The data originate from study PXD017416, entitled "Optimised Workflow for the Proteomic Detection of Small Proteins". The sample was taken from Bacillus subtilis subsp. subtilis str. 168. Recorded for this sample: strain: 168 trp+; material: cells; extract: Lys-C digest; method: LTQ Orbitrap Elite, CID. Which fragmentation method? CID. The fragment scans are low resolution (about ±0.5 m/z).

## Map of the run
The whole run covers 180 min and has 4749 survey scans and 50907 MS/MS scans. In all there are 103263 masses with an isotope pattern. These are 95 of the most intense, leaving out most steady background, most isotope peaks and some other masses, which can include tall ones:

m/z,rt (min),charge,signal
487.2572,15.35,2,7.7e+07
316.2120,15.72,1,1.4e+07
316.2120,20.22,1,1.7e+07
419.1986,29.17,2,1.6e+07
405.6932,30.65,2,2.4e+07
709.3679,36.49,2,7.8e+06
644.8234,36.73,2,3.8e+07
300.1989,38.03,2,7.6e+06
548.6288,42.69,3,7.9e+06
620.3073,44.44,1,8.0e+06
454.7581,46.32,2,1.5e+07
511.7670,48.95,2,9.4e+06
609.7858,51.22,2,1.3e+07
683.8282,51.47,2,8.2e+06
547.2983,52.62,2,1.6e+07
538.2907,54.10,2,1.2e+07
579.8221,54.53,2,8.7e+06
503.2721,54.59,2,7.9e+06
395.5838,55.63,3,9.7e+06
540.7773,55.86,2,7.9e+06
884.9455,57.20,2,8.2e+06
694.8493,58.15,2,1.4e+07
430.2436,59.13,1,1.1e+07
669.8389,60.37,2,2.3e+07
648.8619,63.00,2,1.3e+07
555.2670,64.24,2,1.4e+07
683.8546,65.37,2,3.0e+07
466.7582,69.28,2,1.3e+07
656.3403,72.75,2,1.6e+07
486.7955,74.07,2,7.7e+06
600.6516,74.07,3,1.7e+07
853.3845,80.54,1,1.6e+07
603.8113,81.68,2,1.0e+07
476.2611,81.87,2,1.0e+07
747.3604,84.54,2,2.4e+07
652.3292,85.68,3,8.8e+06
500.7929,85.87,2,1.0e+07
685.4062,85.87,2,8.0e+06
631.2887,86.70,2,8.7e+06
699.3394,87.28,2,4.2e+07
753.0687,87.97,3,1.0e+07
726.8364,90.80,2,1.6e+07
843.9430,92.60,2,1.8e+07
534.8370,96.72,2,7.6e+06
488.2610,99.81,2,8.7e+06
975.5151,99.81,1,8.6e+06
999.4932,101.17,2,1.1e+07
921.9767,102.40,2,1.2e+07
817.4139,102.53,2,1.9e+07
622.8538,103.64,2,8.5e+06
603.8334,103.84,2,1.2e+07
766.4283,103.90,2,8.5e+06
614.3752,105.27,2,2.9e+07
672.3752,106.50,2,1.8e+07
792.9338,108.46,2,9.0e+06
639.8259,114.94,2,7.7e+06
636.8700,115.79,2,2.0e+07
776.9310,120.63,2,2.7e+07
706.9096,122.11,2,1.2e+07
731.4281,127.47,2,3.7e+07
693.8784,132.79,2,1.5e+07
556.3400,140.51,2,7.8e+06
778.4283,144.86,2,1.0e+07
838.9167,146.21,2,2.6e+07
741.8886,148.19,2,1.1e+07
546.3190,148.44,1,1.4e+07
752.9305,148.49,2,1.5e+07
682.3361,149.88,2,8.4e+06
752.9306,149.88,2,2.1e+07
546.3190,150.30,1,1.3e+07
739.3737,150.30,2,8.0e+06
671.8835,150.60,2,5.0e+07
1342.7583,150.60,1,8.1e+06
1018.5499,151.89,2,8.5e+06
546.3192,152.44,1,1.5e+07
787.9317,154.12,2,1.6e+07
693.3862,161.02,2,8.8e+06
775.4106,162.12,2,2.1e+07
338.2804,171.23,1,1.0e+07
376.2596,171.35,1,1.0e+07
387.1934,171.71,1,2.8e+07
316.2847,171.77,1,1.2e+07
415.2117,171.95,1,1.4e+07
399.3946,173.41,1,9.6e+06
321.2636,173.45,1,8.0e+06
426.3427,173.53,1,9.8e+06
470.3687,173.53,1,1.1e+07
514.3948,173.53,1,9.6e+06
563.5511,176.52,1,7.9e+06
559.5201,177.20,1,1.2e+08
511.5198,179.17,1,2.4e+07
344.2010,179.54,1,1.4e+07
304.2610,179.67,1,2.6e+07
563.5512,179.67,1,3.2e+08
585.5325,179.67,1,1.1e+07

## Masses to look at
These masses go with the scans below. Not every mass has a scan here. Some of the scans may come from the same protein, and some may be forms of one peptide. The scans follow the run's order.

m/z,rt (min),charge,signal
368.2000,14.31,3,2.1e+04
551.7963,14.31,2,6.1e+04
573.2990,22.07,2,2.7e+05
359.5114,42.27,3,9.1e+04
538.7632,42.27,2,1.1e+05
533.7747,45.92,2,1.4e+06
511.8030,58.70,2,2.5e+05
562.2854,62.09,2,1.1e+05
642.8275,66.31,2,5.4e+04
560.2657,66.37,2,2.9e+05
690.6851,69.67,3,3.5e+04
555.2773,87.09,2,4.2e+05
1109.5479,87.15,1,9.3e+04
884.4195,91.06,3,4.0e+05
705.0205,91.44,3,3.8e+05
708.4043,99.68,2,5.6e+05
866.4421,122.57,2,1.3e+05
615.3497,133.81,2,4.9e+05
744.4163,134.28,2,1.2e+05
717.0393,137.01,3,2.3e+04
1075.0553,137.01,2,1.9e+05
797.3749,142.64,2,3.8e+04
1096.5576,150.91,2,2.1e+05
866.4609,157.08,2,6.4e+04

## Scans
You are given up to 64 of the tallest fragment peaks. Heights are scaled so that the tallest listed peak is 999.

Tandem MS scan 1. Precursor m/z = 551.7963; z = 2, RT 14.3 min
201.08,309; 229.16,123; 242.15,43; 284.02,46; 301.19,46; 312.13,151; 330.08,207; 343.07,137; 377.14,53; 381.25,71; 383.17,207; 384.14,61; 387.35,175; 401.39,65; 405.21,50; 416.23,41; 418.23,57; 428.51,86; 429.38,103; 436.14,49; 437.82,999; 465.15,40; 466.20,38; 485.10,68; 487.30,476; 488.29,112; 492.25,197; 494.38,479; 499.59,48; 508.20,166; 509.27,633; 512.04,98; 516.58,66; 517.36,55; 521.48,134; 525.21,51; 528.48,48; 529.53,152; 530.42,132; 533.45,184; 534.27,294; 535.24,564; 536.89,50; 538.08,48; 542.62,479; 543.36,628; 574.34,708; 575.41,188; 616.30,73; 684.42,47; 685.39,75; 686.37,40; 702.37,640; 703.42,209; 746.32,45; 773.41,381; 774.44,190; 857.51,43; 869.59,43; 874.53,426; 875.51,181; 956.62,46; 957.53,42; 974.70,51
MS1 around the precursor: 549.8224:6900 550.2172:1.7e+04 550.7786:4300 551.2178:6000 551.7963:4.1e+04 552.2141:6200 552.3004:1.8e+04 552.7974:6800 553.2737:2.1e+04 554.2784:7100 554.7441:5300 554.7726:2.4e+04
ID: DITAQSPRSK
Posterior probability: 99%
Alternative assignments: none
From: Divalent metal cation transporter MntH (mntH, P96593)
Fragment matches:
437.82 → y8^2+
574.34 → y5
702.37 → y6
494.38 → y9^2+
542.62 → prec-H2O^2+
487.30 → y4
874.53 → y8
773.41 → y7
201.08 → a2
703.42 → y6 isotope
383.17 → b4-H2O
330.08 → b3
774.44 → y7 isotope
575.41 → y5 isotope
875.51 → y8 isotope
387.35 → y7^2+
312.13 → b3-H2O
229.16 → b2
488.29 → y4 isotope
616.30 → b6
684.42 → y6-H2O
956.62 → b9
869.59 → b8
857.51 → y8-NH3

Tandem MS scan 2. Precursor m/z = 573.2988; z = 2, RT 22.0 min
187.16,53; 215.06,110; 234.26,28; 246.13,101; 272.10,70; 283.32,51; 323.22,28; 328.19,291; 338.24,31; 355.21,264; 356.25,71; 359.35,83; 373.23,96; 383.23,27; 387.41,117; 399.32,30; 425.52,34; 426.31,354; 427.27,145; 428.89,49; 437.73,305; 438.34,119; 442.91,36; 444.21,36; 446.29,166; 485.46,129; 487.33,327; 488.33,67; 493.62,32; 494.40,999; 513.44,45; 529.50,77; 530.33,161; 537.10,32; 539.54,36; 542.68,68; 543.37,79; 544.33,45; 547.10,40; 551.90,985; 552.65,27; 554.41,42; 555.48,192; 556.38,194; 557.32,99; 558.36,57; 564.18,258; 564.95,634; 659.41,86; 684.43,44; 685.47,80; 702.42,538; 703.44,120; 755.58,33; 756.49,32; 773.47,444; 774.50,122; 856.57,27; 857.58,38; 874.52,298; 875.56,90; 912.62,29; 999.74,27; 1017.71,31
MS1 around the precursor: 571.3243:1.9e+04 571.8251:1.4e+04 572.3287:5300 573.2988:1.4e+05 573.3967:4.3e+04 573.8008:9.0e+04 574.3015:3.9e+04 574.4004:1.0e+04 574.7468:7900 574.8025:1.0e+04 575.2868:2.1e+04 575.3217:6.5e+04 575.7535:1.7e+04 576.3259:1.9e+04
Compared with scan 1, the neutral mass is about 43.01 Da heavier. The peaks in common include scan 1's y4, y6, y7, y7^2+, y8, y8^2+ and y9^2+. Shifted by that mass: scan 1's b2 to 272.10, b3 to 373.23, b6 to 659.41, b8 to 912.62.
ID: [Carbamyl]-DITAQSPRSK
Posterior probability: 85%
Alternative assignments: none
From: Divalent metal cation transporter MntH (mntH, P96593)
Fragment matches:
494.40 → y9^2+
702.42 → y6
773.47 → y7
426.31 → b4-H2O
487.33 → y4
437.73 → y8^2+
874.52 → y8
355.21 → b3-H2O
564.18 → prec-H2O^2+
556.38 → y5-H2O
485.46 → y9-H2O^2+
774.50 → y7 isotope
703.44 → y6 isotope
387.41 → y7^2+
373.23 → b3
875.56 → y8 isotope
659.41 → b6
685.47 → y6-NH3
356.25 → b3-H2O isotope
272.10 → b2
488.33 → y4 isotope
684.43 → y6-H2O
554.41 → b5-H2O
857.58 → y8-NH3
444.21 → b4
755.58 → y7-H2O
912.62 → b8
234.26 → y2
856.57 → y8-H2O

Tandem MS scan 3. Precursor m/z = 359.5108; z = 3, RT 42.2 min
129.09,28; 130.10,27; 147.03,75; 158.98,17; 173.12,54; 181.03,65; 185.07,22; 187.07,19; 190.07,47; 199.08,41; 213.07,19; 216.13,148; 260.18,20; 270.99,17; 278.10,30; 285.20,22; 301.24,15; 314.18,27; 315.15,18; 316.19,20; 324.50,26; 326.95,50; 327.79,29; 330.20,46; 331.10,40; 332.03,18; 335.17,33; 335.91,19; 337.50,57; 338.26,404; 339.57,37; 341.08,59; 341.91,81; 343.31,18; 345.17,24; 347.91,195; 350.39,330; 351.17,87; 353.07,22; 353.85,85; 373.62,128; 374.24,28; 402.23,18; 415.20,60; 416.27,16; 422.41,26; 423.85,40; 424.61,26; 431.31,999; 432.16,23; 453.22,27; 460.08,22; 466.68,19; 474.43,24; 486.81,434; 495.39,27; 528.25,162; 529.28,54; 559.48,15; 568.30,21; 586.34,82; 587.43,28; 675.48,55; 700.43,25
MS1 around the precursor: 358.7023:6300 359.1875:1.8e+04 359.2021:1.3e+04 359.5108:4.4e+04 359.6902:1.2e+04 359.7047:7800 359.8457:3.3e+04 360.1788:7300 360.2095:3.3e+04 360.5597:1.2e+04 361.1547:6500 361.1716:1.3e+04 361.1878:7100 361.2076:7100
ID: SQDAFLHMK
Posterior probability: 99%
Alternative assignments: none
From: Quinol oxidase subunit 1 (qoxB, P34956)
Fragment matches:
431.31 → y7^2+
338.26 → y5^2+
528.25 → y4
216.13 → b2
373.62 → y6^2+
353.85 → prec-H2O^3+
147.03 → y1
415.20 → y3
675.48 → y5
529.28 → y4 isotope
199.08 → b2-NH3
278.10 → y2
129.09 → y1-H2O
495.39 → y8^2+
416.27 → y3 isotope

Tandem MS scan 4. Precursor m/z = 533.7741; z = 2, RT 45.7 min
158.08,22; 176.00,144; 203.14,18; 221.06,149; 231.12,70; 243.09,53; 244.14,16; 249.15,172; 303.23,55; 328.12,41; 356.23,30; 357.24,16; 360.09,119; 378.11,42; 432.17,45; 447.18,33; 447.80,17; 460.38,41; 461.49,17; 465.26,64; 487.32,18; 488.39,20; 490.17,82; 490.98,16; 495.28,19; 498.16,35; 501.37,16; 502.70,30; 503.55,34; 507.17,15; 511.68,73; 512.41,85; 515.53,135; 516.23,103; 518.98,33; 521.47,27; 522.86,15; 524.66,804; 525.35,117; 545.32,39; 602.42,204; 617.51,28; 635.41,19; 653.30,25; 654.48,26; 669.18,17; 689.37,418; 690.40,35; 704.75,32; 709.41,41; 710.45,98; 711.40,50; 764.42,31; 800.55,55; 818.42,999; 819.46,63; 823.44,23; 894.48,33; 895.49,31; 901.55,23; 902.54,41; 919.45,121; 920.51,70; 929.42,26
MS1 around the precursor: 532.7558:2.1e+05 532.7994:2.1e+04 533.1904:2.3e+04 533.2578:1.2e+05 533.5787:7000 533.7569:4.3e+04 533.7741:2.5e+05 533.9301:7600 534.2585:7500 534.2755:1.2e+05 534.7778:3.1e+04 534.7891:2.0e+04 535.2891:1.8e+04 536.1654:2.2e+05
ID: FTESGLEGVK
Posterior probability: 99%
Alternative assignments: none
From: Uncharacterized protein YlbA (ylbA, O34743)
Fragment matches:
818.42 → y8
524.66 → prec-H2O^2+
689.37 → y7
602.42 → y6
249.15 → b2
221.06 → a2
919.45 → y9
360.09 → b3-H2O
231.12 → b2-H2O
465.26 → b4
819.46 → y8 isotope
303.23 → y3
432.17 → y4
378.11 → b3
460.38 → y9^2+
545.32 → y5
690.40 → y7 isotope
447.18 → b4-H2O
764.42 → b7
901.55 → y9-H2O

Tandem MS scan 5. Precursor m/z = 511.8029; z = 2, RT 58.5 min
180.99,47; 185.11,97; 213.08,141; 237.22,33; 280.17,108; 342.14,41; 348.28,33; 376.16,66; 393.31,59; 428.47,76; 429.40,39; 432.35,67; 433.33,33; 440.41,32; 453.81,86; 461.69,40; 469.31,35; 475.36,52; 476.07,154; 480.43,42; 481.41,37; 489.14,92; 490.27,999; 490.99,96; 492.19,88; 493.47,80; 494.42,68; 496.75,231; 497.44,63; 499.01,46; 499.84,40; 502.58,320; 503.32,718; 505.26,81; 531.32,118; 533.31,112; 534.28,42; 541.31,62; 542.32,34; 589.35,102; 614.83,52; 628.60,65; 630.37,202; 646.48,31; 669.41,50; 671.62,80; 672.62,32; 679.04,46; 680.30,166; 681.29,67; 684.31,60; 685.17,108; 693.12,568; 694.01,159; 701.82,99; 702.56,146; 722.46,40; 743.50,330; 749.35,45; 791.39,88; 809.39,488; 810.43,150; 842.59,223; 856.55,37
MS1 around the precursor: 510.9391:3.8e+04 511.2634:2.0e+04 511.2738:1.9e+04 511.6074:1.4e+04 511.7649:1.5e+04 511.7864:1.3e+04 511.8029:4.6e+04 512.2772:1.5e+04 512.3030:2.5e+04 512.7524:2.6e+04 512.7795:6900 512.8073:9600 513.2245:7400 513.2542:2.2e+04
ID: [Carbamyl]-HVLVVGVEK
Posterior probability: 85%
Alternative assignments: none
From: Beta-ketoacyl-[acyl-carrier-protein] synthase III 1 (fabHA, O34746)
Fragment matches:
743.50 → y7
502.58 → prec-H2O^2+
842.59 → y8
630.37 → y6
531.32 → y5
280.17 → b2
432.35 → y4
393.31 → b3
180.99 → b1

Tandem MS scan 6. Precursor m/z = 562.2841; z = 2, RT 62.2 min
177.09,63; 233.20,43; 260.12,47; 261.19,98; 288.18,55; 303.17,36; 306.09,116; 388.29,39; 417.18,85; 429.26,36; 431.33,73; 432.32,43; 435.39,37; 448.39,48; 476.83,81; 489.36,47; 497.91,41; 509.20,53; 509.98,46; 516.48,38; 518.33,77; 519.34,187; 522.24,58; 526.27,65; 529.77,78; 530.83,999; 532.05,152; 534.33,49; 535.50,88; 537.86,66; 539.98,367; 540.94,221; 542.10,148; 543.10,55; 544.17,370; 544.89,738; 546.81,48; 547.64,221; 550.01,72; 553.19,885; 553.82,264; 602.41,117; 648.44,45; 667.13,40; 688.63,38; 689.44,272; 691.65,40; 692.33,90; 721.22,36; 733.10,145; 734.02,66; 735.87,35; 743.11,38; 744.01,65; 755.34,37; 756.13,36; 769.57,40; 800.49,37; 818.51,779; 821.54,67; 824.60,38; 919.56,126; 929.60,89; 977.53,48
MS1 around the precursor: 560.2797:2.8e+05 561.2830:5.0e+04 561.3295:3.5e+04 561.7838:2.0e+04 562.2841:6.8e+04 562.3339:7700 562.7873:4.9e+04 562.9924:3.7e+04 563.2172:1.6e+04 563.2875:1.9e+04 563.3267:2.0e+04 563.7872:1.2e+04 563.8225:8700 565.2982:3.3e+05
Against scan 4, this peptide measures about 57.02 Da heavier. The peaks in common include that scan's y3, y4, y6, y7, y8 and y9. Moved by the same mass: that scan's b2 to 306.09, b4 to 522.24, b7 to 821.54.
ID: [Carbamidomethyl]-FTESGLEGVK
Posterior probability: 80%
Alternative assignments: none
From: Uncharacterized protein YlbA (ylbA, O34743), if the peptide is right
Fragment matches:
553.19 → prec-H2O^2+
818.51 → y8
689.44 → y7
919.56 → y9
602.41 → y6
306.09 → b2
692.33 → b6
417.18 → b3-H2O
821.54 → b7
177.09 → a1
522.24 → b4
288.18 → b2-H2O
977.53 → b9
432.32 → y4
800.49 → y8-H2O
303.17 → y3

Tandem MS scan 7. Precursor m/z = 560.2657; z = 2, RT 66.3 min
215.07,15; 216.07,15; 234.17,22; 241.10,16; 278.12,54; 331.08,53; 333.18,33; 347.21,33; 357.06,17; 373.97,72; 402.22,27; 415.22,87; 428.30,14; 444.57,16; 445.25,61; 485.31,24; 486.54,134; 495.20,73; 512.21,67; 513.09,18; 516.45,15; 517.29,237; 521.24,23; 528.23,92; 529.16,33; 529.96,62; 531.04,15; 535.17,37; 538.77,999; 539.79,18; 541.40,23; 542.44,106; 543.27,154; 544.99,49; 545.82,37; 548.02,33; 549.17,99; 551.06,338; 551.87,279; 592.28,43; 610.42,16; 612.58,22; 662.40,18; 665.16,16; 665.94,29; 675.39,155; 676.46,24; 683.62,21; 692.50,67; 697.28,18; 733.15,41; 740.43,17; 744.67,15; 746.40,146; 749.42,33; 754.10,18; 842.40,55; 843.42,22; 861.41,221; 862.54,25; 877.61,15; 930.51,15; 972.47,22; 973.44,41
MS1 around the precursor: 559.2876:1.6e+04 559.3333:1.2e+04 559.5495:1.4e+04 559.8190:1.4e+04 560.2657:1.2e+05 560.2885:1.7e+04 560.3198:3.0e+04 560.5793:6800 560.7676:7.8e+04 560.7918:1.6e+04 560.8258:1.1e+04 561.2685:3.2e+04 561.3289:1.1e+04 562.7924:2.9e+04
Compared with scan 3, this peptide measures about 43.01 Da heavier. The peaks in common include scan 3's y2, y3, y4 and y5.
ID: [Carbamyl]-SQDAFLHMK
Posterior probability: 85%
Alternative assignments: none
From: Quinol oxidase subunit 1 (qoxB, P34956)
Fragment matches:
551.06 → prec-H2O^2+
861.41 → y7
675.39 → y5
746.40 → y6
528.23 → y4
415.22 → y3
445.25 → b4
842.40 → b7
278.12 → y2
592.28 → b5
973.44 → b8
529.16 → y4 isotope
862.54 → y7 isotope
676.46 → y5 isotope
972.47 → y8-NH3

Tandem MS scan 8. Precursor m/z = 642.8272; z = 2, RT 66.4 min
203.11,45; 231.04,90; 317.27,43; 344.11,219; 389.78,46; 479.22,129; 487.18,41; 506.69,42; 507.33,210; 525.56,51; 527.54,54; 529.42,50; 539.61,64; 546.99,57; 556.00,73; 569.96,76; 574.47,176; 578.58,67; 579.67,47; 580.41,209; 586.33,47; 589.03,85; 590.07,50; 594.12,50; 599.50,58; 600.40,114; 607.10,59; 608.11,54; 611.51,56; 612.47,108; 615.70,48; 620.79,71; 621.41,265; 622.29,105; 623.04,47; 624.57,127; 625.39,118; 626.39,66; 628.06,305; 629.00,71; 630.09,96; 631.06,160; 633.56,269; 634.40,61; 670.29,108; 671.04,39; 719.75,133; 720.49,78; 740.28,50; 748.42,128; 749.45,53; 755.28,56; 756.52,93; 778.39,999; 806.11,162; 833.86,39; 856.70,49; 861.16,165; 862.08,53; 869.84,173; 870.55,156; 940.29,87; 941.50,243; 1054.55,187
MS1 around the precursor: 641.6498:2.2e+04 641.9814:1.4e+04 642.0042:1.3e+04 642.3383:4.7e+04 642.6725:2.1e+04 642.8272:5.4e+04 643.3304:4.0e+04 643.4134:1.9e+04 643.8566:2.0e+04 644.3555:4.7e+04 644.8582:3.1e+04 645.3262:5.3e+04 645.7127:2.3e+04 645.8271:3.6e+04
ID: TELYPESK[Carbamyl]FK
Posterior probability: 35%
Alternative assignments: none
From: Quinol oxidase subunit 1 (qoxB, P34956), if the peptide is right
Fragment matches:
778.39 → y6
941.50 → y7
344.11 → b3
507.33 → b4
1054.55 → y8
479.22 → a4
231.04 → b2
586.33 → b5-H2O
389.78 → y6^2+
203.11 → a2

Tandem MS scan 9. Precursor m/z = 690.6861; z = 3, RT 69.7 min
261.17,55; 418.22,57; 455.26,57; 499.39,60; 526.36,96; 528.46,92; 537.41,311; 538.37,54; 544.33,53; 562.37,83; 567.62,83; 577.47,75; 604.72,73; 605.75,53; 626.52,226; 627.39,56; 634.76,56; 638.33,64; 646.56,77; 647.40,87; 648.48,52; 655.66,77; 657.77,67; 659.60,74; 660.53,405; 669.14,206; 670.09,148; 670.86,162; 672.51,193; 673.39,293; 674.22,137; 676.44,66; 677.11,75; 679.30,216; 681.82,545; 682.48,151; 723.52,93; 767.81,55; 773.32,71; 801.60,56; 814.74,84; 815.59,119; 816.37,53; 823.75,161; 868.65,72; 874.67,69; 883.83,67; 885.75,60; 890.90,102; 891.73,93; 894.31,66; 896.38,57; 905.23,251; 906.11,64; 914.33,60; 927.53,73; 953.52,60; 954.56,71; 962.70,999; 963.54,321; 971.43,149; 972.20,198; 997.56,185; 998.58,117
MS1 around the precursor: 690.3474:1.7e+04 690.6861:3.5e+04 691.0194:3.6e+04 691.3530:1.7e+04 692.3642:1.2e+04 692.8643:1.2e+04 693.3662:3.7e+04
ID: GLIRAGQWDYERVTYDK
Posterior probability: 99%
Alternative assignments: none
From: Uncharacterized protein YlbA (ylbA, O34743)
Fragment matches:
962.70 → b16^2+
537.41 → y8^2+
905.23 → b15^2+
997.56 → b9
823.75 → b14^2+
998.58 → b9 isotope
526.36 → y4
723.52 → b12^2+
528.46 → y8-H2O^2+
499.39 → b9^2+

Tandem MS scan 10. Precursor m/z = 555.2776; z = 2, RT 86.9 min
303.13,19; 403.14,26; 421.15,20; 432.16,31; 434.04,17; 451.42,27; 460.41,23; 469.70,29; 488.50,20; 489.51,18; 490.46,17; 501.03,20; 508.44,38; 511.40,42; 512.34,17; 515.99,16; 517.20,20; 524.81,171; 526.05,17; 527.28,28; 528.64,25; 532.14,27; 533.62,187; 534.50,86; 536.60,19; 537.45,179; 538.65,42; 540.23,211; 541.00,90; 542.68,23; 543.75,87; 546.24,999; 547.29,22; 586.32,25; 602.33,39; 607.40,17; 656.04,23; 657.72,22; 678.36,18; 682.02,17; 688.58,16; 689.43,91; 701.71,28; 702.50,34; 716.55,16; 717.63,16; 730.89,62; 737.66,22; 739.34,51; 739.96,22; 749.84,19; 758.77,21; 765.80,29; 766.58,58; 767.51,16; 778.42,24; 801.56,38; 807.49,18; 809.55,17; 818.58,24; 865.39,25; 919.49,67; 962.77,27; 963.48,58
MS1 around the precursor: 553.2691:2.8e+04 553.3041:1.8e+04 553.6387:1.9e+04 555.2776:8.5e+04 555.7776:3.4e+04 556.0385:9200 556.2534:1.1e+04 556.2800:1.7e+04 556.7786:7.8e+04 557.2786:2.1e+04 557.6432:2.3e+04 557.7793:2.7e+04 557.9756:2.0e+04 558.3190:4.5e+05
Against scan 4, the neutral mass is about 43.01 Da heavier. The peaks in common include scan 4's y4, y6, y7, y8, y9 and y9^2+.
ID: [Carbamyl]-FTESGLEGVK
Posterior probability: 90%
Alternative assignments: none
From: Uncharacterized protein YlbA (ylbA, O34743)
Fragment matches:
546.24 → prec-H2O^2+
689.43 → y7
919.49 → y9
963.48 → b9
602.33 → y6
432.16 → y4
527.28 → y5-H2O
403.14 → b3-H2O
818.58 → y8
460.41 → y9^2+
678.36 → b6

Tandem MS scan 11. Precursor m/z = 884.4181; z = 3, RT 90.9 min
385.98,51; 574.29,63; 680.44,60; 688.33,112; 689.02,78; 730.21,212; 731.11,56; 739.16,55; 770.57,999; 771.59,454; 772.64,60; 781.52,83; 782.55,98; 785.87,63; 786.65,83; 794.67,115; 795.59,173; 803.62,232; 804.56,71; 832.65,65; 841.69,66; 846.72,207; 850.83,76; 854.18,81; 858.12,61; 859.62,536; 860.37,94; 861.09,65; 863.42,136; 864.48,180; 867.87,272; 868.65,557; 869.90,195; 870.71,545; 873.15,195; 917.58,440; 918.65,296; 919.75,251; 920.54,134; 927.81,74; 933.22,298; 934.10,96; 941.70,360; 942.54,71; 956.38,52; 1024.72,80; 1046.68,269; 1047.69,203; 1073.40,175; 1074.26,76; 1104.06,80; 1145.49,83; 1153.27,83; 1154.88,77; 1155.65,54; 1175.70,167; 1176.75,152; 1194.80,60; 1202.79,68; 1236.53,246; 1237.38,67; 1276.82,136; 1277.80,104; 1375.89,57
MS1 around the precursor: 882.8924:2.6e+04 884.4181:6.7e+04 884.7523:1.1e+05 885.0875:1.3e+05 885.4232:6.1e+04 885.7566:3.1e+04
ID: [Carbamyl]-HYYPHGVEYGETEEFPVQVVTK
Posterior probability: 75%
Alternative assignments: none
From: Uncharacterized protein YlbA (ylbA, O34743), if the peptide is right
Fragment matches:
770.57 → y7
771.59 → y7 isotope
917.58 → y8
941.70 → b15^2+
918.65 → y8 isotope
867.87 → b14^2+
1046.68 → y9
1236.53 → y21^2+
803.62 → b13^2+
1047.69 → y9 isotope
1073.40 → y19^2+
1175.70 → y10
1176.75 → y10 isotope
1276.82 → y11
794.67 → b13-H2O^2+
688.33 → b11^2+
1277.80 → y11 isotope
1153.27 → b19^2+
1024.72 → y18^2+
1154.88 → y20^2+
927.81 → y16^2+
1202.79 → b20^2+
574.29 → y5
739.16 → b12^2+
385.98 → y7^2+

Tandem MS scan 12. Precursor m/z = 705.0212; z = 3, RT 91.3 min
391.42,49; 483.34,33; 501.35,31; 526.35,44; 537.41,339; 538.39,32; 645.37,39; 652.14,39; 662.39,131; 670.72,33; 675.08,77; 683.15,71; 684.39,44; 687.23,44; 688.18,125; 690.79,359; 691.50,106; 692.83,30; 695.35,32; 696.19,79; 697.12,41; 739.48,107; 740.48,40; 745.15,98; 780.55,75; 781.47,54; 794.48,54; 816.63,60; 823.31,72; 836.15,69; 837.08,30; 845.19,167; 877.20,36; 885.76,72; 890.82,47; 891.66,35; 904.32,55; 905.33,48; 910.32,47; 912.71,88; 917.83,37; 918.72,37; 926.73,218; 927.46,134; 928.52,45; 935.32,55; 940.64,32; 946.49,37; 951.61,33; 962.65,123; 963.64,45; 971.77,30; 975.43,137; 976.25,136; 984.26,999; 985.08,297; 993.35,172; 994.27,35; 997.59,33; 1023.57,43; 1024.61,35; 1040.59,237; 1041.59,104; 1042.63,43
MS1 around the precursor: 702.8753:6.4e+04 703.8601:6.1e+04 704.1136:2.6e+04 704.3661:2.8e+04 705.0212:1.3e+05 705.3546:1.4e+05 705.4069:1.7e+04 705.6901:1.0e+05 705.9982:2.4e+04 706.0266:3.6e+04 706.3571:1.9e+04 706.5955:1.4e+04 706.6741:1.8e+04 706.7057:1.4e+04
Against scan 9, the neutral mass is about 43.01 Da heavier. The peaks in common include scan 9's y8^2+. Shifted by that mass, divided by the ion's charge: that scan's b9 to 1040.59, b12^2+ to 745.15, b14^2+ to 845.19, b15^2+ to 926.73, b16^2+ to 984.26.
ID: [Carbamyl]-GLIRAGQWDYERVTYDK
Posterior probability: 80%
Alternative assignments: none
From: Uncharacterized protein YlbA (ylbA, O34743), if the peptide is right
Fragment matches:
984.26 → b16^2+
537.41 → y8^2+
1040.59 → b9
926.73 → b15^2+
845.19 → b14^2+
975.43 → b16-NH3^2+ or b16-H2O^2+
688.18 → y10^2+
739.48 → b7
1041.59 → b9 isotope
745.15 → b12^2+
780.55 → y12^2+
910.32 → y7
740.48 → b7 isotope
483.34 → b4

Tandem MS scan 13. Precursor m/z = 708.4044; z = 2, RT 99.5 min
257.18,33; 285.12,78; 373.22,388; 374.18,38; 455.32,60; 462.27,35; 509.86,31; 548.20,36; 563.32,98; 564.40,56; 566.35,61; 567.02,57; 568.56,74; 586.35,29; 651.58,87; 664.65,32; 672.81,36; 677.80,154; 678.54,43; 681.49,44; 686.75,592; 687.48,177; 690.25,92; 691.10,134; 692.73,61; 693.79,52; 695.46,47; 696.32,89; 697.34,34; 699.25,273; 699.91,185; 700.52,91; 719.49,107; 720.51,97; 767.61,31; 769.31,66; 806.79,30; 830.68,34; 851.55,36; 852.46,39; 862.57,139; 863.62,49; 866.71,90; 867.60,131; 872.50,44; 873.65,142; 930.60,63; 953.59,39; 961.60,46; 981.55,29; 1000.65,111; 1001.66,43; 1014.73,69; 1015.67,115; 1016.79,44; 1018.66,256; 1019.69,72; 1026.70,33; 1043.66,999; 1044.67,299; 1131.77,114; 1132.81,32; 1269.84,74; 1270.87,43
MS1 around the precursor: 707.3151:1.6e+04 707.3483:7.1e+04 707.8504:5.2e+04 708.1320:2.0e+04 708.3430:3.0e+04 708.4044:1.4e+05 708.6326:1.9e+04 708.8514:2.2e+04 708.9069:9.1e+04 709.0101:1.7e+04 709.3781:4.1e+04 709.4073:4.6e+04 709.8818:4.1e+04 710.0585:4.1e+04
ID: [Carbamyl]-AGILGVGRYIPEK
Posterior probability: 80%
Alternative assignments: none
From: Beta-ketoacyl-[acyl-carrier-protein] synthase III 1 (fabHA, O34746), if the peptide is right
Fragment matches:
1043.66 → b10
373.22 → y3
1044.67 → b10 isotope
699.25 → prec-H2O^2+
1018.66 → y9
862.57 → y7
1015.67 → a10
1131.77 → y10
1000.65 → y9-H2O
651.58 → y12^2+
285.12 → b3
1269.84 → b12
1019.69 → y9 isotope
930.60 → b9
566.35 → y10^2+
455.32 → b5
863.62 → y7 isotope
961.60 → y8
1270.87 → b12 isotope
374.18 → y3 isotope
257.18 → a3
1026.70 → b10-NH3
1132.81 → y10 isotope
767.61 → b8
509.86 → y9^2+

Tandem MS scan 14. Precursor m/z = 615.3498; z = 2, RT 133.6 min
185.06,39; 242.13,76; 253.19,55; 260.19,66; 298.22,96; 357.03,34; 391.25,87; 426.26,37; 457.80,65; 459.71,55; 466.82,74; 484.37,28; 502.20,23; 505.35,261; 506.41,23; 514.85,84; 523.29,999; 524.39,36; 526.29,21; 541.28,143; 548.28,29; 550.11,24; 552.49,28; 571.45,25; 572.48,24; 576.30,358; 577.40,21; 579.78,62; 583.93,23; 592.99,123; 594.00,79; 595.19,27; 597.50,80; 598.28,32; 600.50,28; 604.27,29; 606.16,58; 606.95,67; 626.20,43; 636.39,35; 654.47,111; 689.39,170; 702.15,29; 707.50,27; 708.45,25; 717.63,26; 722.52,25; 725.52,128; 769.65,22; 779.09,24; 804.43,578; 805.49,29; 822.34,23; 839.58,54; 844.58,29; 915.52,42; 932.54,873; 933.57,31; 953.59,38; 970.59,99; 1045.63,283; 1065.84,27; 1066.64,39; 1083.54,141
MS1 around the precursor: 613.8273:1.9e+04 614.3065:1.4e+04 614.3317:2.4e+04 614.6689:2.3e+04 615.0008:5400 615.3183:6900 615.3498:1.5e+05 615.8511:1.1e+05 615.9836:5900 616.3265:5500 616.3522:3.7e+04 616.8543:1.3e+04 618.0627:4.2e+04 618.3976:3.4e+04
ID: ALIQDIANMLK
Posterior probability: 99%
Alternative assignments: none
From: Uncharacterized protein YlbA (ylbA, O34743)
Fragment matches:
523.29 → y9^2+ or b5-H2O
932.54 → y8
804.43 → y7
576.30 → y5
1045.63 → y9
505.35 → y4
689.39 → y6
541.28 → b5
1083.54 → b10
725.52 → b7
654.47 → b6
970.59 → b9
298.22 → b3
391.25 → y3
242.13 → y2-H2O
466.82 → y8^2+
260.19 → y2
839.58 → b8
915.52 → y8-NH3
185.06 → b2
1066.64 → b10-NH3
426.26 → b4
636.39 → b6-H2O
933.57 → y8 isotope
805.49 → y7 isotope
707.50 → b7-H2O
506.41 → y4 isotope
577.40 → y5 isotope

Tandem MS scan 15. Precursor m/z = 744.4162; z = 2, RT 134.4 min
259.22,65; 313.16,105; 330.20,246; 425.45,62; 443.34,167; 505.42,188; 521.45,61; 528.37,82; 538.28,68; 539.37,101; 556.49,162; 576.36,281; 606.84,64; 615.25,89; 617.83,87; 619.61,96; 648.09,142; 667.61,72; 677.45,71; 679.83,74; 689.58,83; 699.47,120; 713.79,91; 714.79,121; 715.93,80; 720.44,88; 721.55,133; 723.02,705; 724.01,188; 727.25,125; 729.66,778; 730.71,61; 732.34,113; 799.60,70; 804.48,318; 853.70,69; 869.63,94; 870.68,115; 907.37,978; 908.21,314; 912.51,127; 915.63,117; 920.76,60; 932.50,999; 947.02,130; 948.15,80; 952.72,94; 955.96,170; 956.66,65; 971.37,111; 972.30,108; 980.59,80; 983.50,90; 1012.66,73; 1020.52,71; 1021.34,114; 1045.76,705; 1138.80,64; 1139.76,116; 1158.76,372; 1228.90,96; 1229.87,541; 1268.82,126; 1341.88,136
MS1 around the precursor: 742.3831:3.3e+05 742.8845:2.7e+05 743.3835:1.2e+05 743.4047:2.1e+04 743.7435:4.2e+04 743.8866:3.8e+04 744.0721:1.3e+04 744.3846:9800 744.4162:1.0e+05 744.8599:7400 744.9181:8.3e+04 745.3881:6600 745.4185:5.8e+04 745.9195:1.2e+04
Compared with scan 14, the neutral mass is about 258.13 Da heavier. Recurring here: that scan's y4, y5, y6, y7, y8 and y9. Shifted by that mass: scan 14's b2 to 443.34 (b4 here), b3 to 556.49 (b5 here), b5 to 799.60 (b7 here), b6 to 912.51 (b8 here), b7 to 983.50 (b9 here).
ID: [Carbamyl]-SKALIQDIANMLK
Posterior probability: 50%
Alternative assignments: SK[Carbamyl]ALIQDIANMLK (35%)
From: Uncharacterized protein YlbA (ylbA, O34743)
Fragment matches under the best match:
932.50 → y8
1045.76 → y9
1229.87 → y11
1158.76 → y10
804.48 → y7
576.36 → y5
330.20 → b3
505.42 → y4
443.34 → b4
556.49 → b5
1341.88 → b12
912.51 → b8
915.63 → y8-NH3
313.16 → b3-NH3
539.37 → b5-NH3
1228.90 → b11
983.50 → b9
689.58 → y6
528.37 → a5
679.83 → y12^2+
667.61 → b6-NH3
799.60 → b7
538.28 → b5-H2O
259.22 → b2
425.45 → b4-H2O

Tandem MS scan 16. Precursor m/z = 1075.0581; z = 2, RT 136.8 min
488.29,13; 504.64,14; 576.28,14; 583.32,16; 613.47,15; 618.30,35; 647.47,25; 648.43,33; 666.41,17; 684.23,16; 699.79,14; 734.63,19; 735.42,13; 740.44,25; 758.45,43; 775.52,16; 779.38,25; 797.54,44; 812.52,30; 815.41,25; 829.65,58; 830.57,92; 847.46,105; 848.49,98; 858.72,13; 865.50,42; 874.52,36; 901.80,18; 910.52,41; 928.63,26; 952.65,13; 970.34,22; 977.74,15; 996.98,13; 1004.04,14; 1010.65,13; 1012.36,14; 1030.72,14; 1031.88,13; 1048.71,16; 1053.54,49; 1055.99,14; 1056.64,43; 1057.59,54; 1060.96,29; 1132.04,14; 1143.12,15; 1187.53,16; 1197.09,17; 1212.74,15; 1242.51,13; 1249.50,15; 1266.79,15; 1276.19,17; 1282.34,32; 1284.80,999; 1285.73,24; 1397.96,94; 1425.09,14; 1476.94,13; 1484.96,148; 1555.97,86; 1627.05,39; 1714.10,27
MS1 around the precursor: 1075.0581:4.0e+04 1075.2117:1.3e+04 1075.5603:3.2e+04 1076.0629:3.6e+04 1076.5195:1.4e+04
ID: YGNTSAASIPISLVEELEAGK
Posterior probability: 90%
Alternative assignments: none
From: Beta-ketoacyl-[acyl-carrier-protein] synthase III 1 (fabHA, O34746)
Fragment matches:
1284.80 → y12
1484.96 → y14
847.46 → b9-H2O
1397.96 → y13
1555.97 → y15
1056.64 → y10-H2O
758.45 → y7-NH3
865.50 → b9
1627.05 → y16
874.52 → y8
648.43 → b7-NH3
1714.10 → y17
647.47 → b7-H2O
1285.73 → y12 isotope
775.52 → y7

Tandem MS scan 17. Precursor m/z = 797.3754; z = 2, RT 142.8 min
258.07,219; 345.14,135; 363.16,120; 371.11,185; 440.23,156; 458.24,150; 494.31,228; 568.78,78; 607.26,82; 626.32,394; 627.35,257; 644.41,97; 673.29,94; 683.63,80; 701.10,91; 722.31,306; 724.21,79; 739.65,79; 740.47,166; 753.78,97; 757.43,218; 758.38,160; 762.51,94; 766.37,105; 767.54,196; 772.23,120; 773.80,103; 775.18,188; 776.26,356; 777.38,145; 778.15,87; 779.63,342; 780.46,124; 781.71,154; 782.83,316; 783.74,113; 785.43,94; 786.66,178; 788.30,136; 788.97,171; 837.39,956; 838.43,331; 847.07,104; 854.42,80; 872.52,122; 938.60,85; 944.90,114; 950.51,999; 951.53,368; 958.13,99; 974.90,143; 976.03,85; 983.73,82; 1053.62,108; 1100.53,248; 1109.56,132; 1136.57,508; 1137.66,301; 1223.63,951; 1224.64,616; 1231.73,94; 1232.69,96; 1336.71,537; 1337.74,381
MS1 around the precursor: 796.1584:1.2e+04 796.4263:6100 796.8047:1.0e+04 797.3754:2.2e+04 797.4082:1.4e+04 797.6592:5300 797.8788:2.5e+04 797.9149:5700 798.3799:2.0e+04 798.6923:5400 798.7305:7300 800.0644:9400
ID: [Carbamidomethyl]-AELSWLDDLMESK
Posterior probability: 60%
Alternative assignments: AE[Carbamidomethyl]LSWLDDLMESK (10%)
From: Uncharacterized protein YlbA (ylbA, O34743), if the peptide is right
Fragment matches under the best match:
950.51 → y8
837.39 → y7
1223.63 → y10
1224.64 → y10 isotope
1336.71 → y11
1136.57 → y9
626.32 → b5-H2O
1337.74 → y11 isotope
951.53 → y8 isotope
838.43 → y7 isotope
722.31 → y6
1137.66 → y9 isotope
1100.53 → b9
494.31 → y4
258.07 → b2
757.43 → b6
371.11 → b3
440.23 → b4-H2O
458.24 → b4
788.30 → prec-H2O^2+
872.52 → b7
363.16 → y3
644.41 → b5
1231.73 → b10
607.26 → y5
854.42 → b7-H2O
739.65 → b6-H2O
568.78 → y9^2+

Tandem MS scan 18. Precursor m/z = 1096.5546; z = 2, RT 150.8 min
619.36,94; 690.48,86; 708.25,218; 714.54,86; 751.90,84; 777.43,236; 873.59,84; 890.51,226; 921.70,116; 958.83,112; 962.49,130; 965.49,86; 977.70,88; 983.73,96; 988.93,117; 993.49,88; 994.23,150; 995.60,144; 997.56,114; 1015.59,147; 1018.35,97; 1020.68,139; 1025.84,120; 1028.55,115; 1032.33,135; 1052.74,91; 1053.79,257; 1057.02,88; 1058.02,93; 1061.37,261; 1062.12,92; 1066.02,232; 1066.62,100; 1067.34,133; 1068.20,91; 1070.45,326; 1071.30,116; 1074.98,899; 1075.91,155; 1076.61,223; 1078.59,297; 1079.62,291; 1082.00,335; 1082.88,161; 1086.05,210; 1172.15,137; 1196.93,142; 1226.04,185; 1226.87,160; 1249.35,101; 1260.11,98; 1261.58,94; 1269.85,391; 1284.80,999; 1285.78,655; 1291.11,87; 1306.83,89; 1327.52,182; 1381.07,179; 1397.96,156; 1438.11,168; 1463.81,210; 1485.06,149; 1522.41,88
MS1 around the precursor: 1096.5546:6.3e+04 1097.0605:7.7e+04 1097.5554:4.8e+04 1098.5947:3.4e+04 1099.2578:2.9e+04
ID: [Carbamyl]-YGNTSAASIPISLVEELEAGK
Posterior probability: 35%
Alternative assignments: none
From: Beta-ketoacyl-[acyl-carrier-protein] synthase III 1 (fabHA, O34746), if the peptide is right
Fragment matches:
1284.80 → y12
1074.98 → y10
1285.78 → y12 isotope
777.43 → b8-H2O
890.51 → b9-H2O
708.25 → b7
1397.96 → y13
1075.91 → y10 isotope
1485.06 → y14
619.36 → b6-H2O
690.48 → b7-H2O

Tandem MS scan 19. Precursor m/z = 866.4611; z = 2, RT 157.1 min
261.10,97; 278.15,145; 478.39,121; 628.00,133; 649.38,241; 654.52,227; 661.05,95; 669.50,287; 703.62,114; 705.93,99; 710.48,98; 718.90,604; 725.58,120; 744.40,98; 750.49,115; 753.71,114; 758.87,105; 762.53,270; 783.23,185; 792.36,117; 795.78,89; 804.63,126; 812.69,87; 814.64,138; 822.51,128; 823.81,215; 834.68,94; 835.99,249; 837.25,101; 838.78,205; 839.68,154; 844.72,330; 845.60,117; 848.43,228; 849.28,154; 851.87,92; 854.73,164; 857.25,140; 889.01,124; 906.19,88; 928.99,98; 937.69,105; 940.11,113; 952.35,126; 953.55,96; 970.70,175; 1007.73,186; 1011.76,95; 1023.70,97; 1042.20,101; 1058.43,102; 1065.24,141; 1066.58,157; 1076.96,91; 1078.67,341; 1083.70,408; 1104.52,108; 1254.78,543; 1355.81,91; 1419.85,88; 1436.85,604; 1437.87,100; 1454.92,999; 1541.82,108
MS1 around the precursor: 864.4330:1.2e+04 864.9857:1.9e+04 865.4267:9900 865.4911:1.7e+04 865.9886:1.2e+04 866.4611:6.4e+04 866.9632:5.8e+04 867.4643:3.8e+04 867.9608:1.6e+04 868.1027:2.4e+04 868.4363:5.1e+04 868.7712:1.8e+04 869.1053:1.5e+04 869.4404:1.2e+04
Relative to scan 14, the neutral mass is about 502.22 Da heavier. The peaks in common include that scan's b6, b7, b9 and b10. Shifted by that mass: scan 14's y2 to 762.53 (y6 here), y4 to 1007.73 (y8 here), y5 to 1078.67 (y9 here).
ID: ALIQDIANMLK[Carbamyl]TVQM
Posterior probability: 90%
Alternative assignments: none
From: Uncharacterized protein YlbA (ylbA, O34743)
Fragment matches:
1454.92 → b13
1436.85 → b13-H2O
1254.78 → b11
1083.70 → b10
1078.67 → y9
762.53 → y6
649.38 → y5
654.52 → b6
1007.73 → y8
970.70 → b9
1066.58 → b10-NH3
278.15 → y2
628.00 → b11^2+
822.51 → b8-NH3
478.39 → y4
725.58 → b7
1355.81 → b12

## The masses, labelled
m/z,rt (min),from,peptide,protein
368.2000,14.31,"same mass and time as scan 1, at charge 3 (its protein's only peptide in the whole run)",DITAQSPRSK,mntH (rests on one peptide)
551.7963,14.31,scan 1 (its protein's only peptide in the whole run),DITAQSPRSK,mntH (rests on one peptide)
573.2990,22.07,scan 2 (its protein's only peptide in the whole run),[Carbamyl]-DITAQSPRSK,mntH (rests on one peptide)
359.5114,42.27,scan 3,SQDAFLHMK,qoxB
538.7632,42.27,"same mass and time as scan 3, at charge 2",SQDAFLHMK,qoxB
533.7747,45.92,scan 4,FTESGLEGVK,ylbA
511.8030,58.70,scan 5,[Carbamyl]-HVLVVGVEK,fabHA
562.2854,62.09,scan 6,[Carbamidomethyl]-FTESGLEGVK (uncertain),"ylbA, if the peptide is right"
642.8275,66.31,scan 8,TELYPESK[Carbamyl]FK (only a guess),"qoxB, if the peptide is right"
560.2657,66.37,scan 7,[Carbamyl]-SQDAFLHMK,qoxB
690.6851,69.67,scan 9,GLIRAGQWDYERVTYDK,ylbA
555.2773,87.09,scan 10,[Carbamyl]-FTESGLEGVK,ylbA
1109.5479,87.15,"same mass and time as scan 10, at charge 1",[Carbamyl]-FTESGLEGVK,ylbA
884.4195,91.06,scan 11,[Carbamyl]-HYYPHGVEYGETEEFPVQVVTK (uncertain),"ylbA, if the peptide is right"
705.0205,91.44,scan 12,[Carbamyl]-GLIRAGQWDYERVTYDK (uncertain),"ylbA, if the peptide is right"
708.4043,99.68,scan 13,[Carbamyl]-AGILGVGRYIPEK (uncertain),"fabHA, if the peptide is right"
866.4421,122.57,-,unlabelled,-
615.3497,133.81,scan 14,ALIQDIANMLK,ylbA
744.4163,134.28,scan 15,[Carbamyl]-SKALIQDIANMLK (site uncertain),ylbA
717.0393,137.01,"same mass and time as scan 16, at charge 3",YGNTSAASIPISLVEELEAGK,fabHA
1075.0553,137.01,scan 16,YGNTSAASIPISLVEELEAGK,fabHA
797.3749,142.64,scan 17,[Carbamidomethyl]-AELSWLDDLMESK (uncertain),"ylbA, if the peptide is right"
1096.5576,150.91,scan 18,[Carbamyl]-YGNTSAASIPISLVEELEAGK (only a guess),"fabHA, if the peptide is right"
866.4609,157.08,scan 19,ALIQDIANMLK[Carbamyl]TVQM,ylbA

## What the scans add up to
- Scans 4, 9, 10, 14, 15 and 19: 5 peptides of Uncharacterized protein YlbA (ylbA, O34743). These scans cover residues 4-13, 27-43 and 104-120 of its 120 residues. Scans 6, 11, 12 and 17 may belong here too.
- Scans 5 and 16: 2 peptides of Beta-ketoacyl-[acyl-carrier-protein] synthase III 1 (fabHA, O34746). These scans cover residues 133-141 and 265-285 of its 312 residues. Scans 13 and 18 may belong here too.